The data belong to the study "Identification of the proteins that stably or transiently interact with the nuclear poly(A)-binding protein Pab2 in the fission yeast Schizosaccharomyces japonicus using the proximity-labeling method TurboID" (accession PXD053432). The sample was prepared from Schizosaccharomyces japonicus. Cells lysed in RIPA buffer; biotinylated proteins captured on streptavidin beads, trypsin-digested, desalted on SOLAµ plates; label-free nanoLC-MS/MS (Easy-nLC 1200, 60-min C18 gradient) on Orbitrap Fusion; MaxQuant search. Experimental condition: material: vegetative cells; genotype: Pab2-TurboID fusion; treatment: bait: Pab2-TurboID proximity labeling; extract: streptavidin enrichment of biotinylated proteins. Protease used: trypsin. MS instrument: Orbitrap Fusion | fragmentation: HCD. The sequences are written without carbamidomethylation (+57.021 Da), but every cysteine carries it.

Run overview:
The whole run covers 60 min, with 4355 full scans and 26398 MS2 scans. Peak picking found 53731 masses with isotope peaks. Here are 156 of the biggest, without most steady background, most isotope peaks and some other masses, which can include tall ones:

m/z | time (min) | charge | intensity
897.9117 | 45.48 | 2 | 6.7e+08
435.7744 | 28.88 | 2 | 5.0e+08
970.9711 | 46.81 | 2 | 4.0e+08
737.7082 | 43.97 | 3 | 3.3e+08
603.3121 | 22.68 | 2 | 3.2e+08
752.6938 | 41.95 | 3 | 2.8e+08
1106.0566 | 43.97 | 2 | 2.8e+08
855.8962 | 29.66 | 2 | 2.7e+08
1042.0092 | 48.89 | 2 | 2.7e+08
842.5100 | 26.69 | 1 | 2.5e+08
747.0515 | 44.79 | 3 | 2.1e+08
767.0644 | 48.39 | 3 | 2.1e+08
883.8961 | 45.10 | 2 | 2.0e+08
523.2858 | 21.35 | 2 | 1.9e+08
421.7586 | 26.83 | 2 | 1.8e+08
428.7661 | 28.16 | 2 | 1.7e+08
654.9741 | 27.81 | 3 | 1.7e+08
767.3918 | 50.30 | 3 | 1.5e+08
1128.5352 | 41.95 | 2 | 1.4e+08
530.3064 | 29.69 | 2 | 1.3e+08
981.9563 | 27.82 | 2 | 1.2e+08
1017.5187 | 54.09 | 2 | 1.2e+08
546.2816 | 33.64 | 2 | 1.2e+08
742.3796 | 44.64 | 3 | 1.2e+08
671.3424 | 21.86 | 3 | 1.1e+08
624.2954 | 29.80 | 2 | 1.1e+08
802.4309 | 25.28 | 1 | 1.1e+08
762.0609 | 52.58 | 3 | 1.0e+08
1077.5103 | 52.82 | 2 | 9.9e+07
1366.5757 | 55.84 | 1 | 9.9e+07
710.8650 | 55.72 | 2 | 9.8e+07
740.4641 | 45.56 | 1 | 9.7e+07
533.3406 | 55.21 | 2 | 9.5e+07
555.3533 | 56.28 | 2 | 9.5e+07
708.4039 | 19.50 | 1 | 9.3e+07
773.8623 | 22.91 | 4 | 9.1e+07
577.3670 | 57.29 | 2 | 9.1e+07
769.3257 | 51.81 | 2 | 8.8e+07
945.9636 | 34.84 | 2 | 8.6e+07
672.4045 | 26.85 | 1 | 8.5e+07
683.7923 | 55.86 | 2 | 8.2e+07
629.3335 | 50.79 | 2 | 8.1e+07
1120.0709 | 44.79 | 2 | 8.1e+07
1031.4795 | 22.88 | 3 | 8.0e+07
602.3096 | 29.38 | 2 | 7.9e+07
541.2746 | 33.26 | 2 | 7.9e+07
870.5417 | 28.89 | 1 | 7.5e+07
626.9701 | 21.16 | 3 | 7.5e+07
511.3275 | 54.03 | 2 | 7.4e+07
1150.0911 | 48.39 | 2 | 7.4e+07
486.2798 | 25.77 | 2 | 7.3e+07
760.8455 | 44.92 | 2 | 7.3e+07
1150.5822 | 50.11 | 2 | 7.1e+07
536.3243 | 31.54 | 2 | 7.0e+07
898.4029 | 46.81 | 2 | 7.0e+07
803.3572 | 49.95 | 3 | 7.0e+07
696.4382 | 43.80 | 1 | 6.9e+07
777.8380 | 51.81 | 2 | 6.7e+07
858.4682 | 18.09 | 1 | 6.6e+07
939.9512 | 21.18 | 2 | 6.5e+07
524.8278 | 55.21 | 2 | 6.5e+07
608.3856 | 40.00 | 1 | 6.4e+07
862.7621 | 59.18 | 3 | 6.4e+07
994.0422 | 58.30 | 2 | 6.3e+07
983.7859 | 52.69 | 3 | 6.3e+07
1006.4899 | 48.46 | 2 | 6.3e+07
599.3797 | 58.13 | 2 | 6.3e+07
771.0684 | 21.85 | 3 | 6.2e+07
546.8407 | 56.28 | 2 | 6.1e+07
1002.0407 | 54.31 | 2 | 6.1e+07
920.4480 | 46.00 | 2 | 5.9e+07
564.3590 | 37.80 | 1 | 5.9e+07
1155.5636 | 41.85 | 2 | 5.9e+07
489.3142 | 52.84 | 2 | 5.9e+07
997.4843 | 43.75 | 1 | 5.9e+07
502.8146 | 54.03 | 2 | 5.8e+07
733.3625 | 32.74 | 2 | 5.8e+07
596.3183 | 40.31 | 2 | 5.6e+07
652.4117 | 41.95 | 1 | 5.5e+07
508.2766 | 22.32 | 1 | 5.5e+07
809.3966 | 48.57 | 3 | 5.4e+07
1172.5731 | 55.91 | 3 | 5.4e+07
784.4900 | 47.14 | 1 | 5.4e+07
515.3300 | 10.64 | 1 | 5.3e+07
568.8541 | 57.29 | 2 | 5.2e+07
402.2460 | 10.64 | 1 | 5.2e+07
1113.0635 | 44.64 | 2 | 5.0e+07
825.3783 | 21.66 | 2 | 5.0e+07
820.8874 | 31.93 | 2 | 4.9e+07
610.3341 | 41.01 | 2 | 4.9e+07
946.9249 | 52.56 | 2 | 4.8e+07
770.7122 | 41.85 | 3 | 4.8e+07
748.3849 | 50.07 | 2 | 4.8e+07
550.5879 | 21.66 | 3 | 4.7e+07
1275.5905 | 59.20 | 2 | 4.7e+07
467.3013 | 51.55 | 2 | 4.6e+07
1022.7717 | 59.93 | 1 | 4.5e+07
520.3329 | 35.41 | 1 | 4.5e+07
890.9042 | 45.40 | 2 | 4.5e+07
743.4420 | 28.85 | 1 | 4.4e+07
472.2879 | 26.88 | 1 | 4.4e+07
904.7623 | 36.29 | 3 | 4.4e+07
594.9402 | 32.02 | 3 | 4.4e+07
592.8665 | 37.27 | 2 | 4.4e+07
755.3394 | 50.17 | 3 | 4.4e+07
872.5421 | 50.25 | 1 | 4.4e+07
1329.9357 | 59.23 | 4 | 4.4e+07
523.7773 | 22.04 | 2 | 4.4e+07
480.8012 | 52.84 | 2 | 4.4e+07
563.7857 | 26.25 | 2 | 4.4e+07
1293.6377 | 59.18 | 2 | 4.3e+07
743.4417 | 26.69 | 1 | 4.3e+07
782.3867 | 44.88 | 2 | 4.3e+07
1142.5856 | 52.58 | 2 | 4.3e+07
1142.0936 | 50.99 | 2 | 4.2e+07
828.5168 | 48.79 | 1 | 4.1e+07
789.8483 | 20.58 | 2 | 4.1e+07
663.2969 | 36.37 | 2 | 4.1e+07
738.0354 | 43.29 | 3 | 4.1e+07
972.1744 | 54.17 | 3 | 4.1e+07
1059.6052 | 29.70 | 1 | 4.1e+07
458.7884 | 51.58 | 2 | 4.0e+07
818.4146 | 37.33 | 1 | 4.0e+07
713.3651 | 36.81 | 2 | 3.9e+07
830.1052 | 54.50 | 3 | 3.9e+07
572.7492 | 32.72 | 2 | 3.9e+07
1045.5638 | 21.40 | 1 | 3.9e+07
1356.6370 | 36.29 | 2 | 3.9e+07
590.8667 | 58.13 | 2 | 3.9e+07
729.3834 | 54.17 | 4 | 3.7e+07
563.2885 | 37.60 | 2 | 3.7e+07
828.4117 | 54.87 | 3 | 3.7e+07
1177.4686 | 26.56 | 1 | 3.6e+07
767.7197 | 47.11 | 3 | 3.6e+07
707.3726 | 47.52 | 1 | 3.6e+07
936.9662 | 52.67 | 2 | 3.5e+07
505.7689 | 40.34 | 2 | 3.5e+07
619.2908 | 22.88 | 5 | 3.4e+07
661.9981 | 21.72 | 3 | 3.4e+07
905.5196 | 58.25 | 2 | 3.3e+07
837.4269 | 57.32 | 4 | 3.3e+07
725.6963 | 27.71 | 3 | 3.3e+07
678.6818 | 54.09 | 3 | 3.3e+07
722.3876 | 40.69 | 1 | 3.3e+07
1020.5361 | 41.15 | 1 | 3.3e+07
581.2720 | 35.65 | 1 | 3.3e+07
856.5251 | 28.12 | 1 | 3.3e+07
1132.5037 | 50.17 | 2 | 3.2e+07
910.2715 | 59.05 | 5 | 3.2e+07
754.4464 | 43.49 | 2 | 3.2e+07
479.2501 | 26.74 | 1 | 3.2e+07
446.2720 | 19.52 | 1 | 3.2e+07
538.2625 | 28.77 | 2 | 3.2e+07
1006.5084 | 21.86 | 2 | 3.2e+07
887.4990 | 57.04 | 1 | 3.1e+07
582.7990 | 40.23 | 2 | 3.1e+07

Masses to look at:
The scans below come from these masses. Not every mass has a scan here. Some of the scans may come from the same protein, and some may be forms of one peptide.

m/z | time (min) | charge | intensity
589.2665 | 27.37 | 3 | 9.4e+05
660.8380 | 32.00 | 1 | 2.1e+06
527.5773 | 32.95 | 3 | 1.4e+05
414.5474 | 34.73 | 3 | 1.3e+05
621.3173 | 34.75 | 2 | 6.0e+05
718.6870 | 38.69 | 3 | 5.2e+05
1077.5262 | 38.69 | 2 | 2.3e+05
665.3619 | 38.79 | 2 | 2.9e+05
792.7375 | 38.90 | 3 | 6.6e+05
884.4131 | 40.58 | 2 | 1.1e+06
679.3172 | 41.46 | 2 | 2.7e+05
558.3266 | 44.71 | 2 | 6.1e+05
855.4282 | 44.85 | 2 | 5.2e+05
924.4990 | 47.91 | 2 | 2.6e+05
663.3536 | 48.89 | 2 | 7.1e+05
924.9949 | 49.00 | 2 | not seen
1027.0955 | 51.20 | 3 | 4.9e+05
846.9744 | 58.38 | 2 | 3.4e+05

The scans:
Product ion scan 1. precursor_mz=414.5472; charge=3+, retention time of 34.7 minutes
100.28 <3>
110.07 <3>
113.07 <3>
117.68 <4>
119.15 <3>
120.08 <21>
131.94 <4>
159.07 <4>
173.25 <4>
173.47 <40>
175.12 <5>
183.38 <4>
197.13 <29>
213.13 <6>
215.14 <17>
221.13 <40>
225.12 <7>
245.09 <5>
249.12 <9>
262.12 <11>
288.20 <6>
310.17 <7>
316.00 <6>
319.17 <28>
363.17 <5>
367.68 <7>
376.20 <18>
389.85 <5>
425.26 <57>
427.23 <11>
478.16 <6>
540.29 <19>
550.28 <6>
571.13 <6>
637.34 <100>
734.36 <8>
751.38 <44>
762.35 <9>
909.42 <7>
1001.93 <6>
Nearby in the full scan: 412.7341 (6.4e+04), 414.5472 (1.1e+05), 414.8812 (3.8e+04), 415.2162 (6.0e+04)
Assignment: ELTFNPDHLR
Match confidence: 99%
Fragment annotation: y1 (175.12), y2 (288.20), y3 (425.26), y3^2 (213.13), y4 (540.29), y5 (637.34), y5^2 (319.17), y6 (751.38), y6^2 (376.20), y5-H2O^2 (310.17), y6-NH3 (734.36), y6-NH3^2 (367.68), b2-H2O (225.12), a2 (215.14), int TF-CO (221.13), int TF (249.12), int FN (262.12), int TFN (363.17), imm H (110.07), imm F (120.08)

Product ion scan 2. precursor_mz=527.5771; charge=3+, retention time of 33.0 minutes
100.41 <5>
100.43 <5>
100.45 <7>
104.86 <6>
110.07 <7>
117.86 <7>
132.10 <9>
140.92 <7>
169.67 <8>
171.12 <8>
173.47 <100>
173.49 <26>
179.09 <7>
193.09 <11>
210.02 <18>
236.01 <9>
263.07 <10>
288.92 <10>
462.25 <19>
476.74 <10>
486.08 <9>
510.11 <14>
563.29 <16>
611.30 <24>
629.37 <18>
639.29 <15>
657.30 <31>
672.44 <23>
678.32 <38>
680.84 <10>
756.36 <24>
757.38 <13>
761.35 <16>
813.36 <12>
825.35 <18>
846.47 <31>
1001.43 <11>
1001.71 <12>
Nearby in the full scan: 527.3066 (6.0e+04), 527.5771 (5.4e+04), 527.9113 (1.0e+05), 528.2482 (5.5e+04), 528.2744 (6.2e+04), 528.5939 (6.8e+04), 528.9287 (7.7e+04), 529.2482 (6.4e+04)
Assignment: EYHGGLVM[Oxidation]DTTWR
Match confidence: 90%
Fragment annotation: y3 (462.25), y4 (563.29), y5 (678.32), y6 (825.35), b6 (657.30), b7 (756.36), b6-H2O (639.29), imm H (110.07)

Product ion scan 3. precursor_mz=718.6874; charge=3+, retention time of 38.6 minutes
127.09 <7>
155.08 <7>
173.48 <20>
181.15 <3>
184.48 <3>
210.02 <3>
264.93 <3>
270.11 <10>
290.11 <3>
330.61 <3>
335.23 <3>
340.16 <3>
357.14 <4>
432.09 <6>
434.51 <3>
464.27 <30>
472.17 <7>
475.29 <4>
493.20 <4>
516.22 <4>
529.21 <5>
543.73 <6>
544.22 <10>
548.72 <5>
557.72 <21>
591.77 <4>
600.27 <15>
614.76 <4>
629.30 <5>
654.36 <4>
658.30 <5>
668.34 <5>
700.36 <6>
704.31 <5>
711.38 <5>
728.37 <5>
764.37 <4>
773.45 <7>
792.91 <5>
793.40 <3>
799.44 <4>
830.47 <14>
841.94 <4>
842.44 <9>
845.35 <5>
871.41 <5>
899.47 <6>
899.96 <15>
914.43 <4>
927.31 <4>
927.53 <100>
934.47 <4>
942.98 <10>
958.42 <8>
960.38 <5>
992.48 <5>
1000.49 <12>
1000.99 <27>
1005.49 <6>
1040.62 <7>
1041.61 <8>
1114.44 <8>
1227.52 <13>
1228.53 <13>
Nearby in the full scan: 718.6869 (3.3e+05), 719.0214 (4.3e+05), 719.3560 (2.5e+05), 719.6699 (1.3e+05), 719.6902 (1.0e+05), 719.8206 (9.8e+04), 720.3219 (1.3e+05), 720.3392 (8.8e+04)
Assignment: GPDSDVYNHEIPGGQLTNLK
Match confidence: 99%
Fragment annotation: y4 (475.29), y7 (773.45), y8 (830.47), y9 (927.53), y9^2 (464.27), y10 (1040.62), y15^2 (841.94), y16^2 (899.47), y17^2 (942.98), y18^2 (1000.49), b2 (155.08), b3 (270.11), b4 (357.14), b5 (472.17), b9^2 (493.20), b10 (1114.44), b10^2 (557.72), b11 (1227.52), y17-NH3^2 (934.47), b10-H2O^2 (548.72), a2 (127.09), int PGGQ (340.16), y18^2+i (1000.99), b11+i (1228.53)

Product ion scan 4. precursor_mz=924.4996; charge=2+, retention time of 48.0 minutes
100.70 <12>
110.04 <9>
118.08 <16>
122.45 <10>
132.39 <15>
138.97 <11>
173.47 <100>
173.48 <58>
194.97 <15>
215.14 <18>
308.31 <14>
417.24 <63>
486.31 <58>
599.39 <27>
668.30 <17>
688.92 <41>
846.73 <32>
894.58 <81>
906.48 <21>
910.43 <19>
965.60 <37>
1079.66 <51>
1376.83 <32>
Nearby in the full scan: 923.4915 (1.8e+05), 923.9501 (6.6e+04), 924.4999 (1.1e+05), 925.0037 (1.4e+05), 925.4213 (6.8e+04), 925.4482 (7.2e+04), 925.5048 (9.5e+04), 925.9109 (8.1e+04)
Assignment: GQNGDPSLNAPVVLPTLR
Match confidence: 90%
Fragment annotation: y4 (486.31), y5 (599.39), y8 (894.58), y10 (1079.66), y13 (1376.83), y13^2 (688.92)

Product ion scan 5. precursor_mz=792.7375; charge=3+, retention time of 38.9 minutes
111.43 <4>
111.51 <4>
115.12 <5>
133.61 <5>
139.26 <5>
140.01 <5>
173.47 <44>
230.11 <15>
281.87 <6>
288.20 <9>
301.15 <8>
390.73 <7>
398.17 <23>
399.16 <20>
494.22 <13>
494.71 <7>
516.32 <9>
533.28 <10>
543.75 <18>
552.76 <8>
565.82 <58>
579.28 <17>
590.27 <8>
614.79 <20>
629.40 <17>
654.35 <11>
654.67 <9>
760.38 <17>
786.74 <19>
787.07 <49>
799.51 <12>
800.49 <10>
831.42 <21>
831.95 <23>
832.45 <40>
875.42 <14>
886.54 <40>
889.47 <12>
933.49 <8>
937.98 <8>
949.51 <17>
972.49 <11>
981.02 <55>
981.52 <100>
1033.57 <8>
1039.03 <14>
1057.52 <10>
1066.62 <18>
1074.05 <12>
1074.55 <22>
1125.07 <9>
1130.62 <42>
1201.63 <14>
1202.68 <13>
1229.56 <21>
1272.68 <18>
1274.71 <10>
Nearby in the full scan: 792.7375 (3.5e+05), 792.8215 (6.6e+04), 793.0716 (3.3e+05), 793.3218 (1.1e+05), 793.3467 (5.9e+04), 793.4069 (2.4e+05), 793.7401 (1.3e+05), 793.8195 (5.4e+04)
Assignment: QTADPSNPGHVAAPM[Oxidation]SGIIVEIR
Match confidence: 99%
Fragment annotation: y2 (288.20), y4 (516.32), y5 (629.40), y7 (799.51), y8 (886.54), y9 (1033.57), y10 (1130.62), y10^2 (565.82), y12 (1272.68), y16^2 (831.95), y19^2 (981.02), y21^2 (1074.05), b2 (230.11), b3 (301.15), b11^2 (552.76), y10-CH4SO (1066.62), y19-NH3^2 (972.49), b4-H2O (398.17), b4-NH3 (399.16), b10-H2O^2 (494.22), b10-NH3^2 (494.71), b11-H2O^2 (543.75), b12-H2O^2 (579.28), b13-NH3 (1229.56), b13-H2O^2 (614.79), prec-H2O^3 (786.74), prec-NH3^3 (787.07), int PSNPGH (590.27), y16^2+i (832.45), y19^2+i (981.52), y21^2+i (1074.55)

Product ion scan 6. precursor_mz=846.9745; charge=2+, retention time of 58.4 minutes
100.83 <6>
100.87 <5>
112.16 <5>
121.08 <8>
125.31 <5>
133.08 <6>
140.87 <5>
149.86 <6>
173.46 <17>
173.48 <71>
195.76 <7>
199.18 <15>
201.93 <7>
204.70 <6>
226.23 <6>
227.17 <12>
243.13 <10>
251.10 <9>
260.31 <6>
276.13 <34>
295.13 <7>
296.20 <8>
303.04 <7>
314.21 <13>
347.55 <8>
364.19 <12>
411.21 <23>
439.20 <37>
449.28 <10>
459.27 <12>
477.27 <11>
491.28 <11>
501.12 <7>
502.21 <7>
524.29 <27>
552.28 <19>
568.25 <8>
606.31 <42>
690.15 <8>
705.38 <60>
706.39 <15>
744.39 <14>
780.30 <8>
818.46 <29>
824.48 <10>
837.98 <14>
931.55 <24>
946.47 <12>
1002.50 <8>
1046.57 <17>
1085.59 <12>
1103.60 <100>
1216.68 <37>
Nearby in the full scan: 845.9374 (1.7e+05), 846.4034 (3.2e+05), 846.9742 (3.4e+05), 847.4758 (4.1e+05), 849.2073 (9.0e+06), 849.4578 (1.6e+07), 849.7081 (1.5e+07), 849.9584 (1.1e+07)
Assignment: LLSYLGDLIVN[Deamidated]GSSIK
Match confidence: 99%
Fragment annotation: y5 (491.28), y6 (606.31), y7 (705.38), y8 (818.46), y9 (931.55), y10 (1046.57), y11 (1103.60), y12 (1216.68), b2 (227.17), b3 (314.21), b4 (477.27), y11-H2O (1085.59), b3-H2O (296.20), b4-H2O (459.27), b7-H2O (744.39), a2 (199.18), a4 (449.28), prec-H2O^2 (837.98), int SY (251.10), int LSY (364.19)

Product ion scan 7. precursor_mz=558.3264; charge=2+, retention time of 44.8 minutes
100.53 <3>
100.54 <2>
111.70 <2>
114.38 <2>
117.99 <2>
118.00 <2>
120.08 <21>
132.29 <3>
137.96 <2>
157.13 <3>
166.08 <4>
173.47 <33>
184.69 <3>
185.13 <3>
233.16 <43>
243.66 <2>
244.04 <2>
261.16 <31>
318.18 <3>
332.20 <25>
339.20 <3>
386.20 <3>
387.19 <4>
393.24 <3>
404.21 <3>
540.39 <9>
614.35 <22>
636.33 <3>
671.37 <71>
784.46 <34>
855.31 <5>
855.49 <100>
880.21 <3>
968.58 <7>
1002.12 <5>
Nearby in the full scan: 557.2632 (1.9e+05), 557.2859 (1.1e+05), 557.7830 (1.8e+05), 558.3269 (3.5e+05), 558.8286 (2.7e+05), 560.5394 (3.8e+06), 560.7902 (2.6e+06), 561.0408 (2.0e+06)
Assignment: FLALGPLQEK
Match confidence: 99%
Fragment annotation: y3 (404.21), y5 (614.35), y6 (671.37), y7 (784.46), y8 (855.49), y9 (968.58), b2 (261.16), b3 (332.20), y3-H2O (386.20), y3-NH3 (387.19), a2 (233.16), int LA-CO (157.13), int LA (185.13), int PLQ (339.20), imm F (120.08)

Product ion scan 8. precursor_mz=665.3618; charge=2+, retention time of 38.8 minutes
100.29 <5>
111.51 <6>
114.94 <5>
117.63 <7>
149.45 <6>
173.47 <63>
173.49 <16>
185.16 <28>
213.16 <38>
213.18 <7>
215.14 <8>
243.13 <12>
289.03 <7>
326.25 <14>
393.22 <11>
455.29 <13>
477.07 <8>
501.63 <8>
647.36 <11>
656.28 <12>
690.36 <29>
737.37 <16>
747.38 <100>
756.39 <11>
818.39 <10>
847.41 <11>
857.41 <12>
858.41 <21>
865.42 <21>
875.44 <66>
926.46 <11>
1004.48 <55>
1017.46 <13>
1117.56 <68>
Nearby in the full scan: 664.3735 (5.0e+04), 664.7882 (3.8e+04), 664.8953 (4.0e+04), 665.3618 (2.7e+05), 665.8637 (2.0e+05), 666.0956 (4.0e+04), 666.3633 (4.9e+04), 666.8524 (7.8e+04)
Assignment: VILEQGPEAFAR
Match confidence: 99%
Fragment annotation: y3 (393.22), y6 (690.36), y7 (747.38), y8 (875.44), y9 (1004.48), y10 (1117.56), b2 (213.16), b3 (326.25), b4 (455.29), y8-NH3 (858.41), a2 (185.16), int LE-CO (215.14), int LE (243.13)

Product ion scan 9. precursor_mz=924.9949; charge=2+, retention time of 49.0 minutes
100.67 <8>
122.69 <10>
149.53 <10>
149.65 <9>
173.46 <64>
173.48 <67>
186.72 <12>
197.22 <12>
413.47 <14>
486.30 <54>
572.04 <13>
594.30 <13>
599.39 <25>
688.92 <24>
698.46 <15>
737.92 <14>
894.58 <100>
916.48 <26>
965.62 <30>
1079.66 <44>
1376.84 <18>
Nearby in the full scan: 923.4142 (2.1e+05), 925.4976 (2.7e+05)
Relative to scan 4, the neutral mass is about 0.99 Da heavier. The peaks in common include that scan's y4, y5, y8, y10 and y13^2.
Assignment: GQN[Deamidated]GDPSLNAPVVLPTLR
Match confidence: 80%
Other contenders: GQ[Deamidated]NGDPSLNAPVVLPTLR [5%]
Fragment annotation (first sequence): y4 (486.30), y5 (599.39), y6 (698.46), y8 (894.58), y9 (965.62), y10 (1079.66), y13^2 (688.92), y14-NH3^2 (737.92), prec-NH3^2 (916.48)

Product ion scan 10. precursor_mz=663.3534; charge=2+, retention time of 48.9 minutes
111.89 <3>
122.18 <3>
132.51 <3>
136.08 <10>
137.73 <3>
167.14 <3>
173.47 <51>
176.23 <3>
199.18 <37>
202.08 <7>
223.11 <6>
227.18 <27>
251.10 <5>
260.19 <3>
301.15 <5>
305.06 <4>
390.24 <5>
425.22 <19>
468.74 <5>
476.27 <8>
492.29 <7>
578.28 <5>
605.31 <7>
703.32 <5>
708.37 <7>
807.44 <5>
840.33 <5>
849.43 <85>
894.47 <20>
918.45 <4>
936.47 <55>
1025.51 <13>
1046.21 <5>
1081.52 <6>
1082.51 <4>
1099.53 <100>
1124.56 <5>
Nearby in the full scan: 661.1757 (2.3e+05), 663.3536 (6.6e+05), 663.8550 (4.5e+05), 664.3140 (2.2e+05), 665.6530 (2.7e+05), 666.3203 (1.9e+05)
Assignment: LLYSPFESELK
Match confidence: 99%
Fragment annotation: y2 (260.19), y4 (476.27), y5 (605.31), y7 (849.43), y7^2 (425.22), y8 (936.47), y8^2 (468.74), y9 (1099.53), b2 (227.18), b3 (390.24), y8-H2O (918.45), y9-H2O (1081.52), y9-NH3 (1082.51), a2 (199.18), int YS-CO (223.11), int YS (251.10), imm Y (136.08)

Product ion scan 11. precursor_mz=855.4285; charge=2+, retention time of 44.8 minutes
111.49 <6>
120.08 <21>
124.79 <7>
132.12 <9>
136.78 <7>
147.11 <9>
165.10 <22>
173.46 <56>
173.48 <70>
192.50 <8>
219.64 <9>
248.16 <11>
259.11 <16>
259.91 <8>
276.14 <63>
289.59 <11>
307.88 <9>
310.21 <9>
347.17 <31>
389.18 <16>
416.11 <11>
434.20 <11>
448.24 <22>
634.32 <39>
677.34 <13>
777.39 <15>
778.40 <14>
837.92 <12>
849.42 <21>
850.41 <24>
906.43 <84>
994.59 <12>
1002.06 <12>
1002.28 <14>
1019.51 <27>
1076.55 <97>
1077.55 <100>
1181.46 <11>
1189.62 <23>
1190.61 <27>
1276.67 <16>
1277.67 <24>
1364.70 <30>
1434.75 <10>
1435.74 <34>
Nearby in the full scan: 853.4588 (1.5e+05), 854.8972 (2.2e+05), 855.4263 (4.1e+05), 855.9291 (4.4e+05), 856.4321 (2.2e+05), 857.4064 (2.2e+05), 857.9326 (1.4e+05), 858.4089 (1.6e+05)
Assignment: FQASSLGLGSQWAETK
Match confidence: 99%
Fragment annotation: y1 (147.11), y2 (248.16), y4 (448.24), y7 (849.42), y8 (906.43), y9 (1019.51), y11 (1189.62), y12 (1276.67), y14 (1434.75), b2 (276.14), b3 (347.17), b4 (434.20), b6 (634.32), b11 (1076.55), b2-NH3 (259.11), imm F (120.08), b11+i (1077.55), y12+i (1277.67)

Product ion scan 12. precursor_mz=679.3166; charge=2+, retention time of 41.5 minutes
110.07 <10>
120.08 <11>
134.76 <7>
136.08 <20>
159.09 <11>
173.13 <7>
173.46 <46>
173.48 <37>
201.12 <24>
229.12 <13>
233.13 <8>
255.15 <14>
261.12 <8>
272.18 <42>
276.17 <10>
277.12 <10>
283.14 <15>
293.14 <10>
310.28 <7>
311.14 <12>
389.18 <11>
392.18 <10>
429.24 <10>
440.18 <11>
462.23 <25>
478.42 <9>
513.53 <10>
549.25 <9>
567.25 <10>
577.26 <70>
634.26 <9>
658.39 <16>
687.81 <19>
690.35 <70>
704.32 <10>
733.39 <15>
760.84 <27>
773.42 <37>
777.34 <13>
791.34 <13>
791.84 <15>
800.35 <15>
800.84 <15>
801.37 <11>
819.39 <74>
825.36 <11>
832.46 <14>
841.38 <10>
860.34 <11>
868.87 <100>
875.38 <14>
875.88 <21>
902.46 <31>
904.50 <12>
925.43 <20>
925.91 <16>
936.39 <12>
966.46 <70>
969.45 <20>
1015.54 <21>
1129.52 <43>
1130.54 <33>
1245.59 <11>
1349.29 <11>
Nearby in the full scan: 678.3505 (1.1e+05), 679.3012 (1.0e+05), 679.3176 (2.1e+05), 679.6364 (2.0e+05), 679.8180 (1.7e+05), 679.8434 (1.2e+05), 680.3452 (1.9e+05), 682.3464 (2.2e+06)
Assignment: EVYFELN[Deamidated]GETR
Match confidence: 99%
Fragment annotation: y2 (276.17), y4 (462.23), y5 (577.26), y6 (690.35), y7 (819.39), y8 (966.46), y9 (1129.52), b2 (229.12), b3 (392.18), y7-H2O (801.37), a2 (201.12), int YFE (440.18), imm F (120.08), imm Y (136.08)

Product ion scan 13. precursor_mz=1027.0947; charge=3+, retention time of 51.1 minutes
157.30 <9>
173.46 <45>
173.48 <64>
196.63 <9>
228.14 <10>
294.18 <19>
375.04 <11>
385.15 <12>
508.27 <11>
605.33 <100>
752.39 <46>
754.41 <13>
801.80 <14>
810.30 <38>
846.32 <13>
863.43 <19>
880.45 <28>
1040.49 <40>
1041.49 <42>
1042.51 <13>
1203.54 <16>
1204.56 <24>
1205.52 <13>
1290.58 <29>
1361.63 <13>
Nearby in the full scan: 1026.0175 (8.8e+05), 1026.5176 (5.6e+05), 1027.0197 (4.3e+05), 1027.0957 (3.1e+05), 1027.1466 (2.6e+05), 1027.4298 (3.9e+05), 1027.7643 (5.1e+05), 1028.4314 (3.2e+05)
Assignment: GGLEQEYEHADDCDVASYCQFPDVFK
Match confidence: 90%
Fragment annotation: y2 (294.18), y4 (508.27), y5 (605.33), y6 (752.39), y7 (880.45), y8 (1040.49), y9 (1203.54), y10 (1290.58), y11 (1361.63), b3 (228.14), b14^2 (810.30), y7-NH3 (863.43), b14-NH3^2 (801.80), y8+i (1041.49)

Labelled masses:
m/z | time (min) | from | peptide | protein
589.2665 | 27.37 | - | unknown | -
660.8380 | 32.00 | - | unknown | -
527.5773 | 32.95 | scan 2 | EYHGGLVM[Oxidation]DTTWR | pyr1
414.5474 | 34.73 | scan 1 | ELTFNPDHLR | pyr1
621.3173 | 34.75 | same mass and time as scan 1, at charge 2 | ELTFNPDHLR | pyr1
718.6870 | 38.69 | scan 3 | GPDSDVYNHEIPGGQLTNLK | pyr1
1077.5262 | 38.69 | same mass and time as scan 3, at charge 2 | GPDSDVYNHEIPGGQLTNLK | pyr1
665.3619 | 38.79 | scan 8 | VILEQGPEAFAR | pyr1
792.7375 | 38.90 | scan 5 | QTADPSNPGHVAAPM[Oxidation]SGIIVEIR | pyr1
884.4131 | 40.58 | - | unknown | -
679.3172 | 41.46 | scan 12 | EVYFELN[Deamidated]GETR | pyr1
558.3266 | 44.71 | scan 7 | FLALGPLQEK | pyr1
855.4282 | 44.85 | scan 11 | FQASSLGLGSQWAETK | pyr1
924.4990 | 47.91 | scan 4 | GQNGDPSLNAPVVLPTLR | pyr1
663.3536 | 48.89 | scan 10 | LLYSPFESELK | pyr1
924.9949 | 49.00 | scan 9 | GQN[Deamidated]GDPSLNAPVVLPTLR (uncertain) | pyr1
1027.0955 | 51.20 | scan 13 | GGLEQEYEHADDCDVASYCQFPDVFK | pyr1
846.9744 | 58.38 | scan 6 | LLSYLGDLIVN[Deamidated]GSSIK | pyr1

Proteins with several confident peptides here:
- Scans 1, 2, 3, 4, 5, 6, 7, 8, 9, 10, 11, 12 and 13: 12 peptides of Pyruvate carboxylase (pyr1, B6JVP9). These scans cover residues 495-528, 550-561, 565-577, 828-837, 848-894, 996-1021, 1065-1074, 1079-1089 and 1106-1128 of its 1184 residues.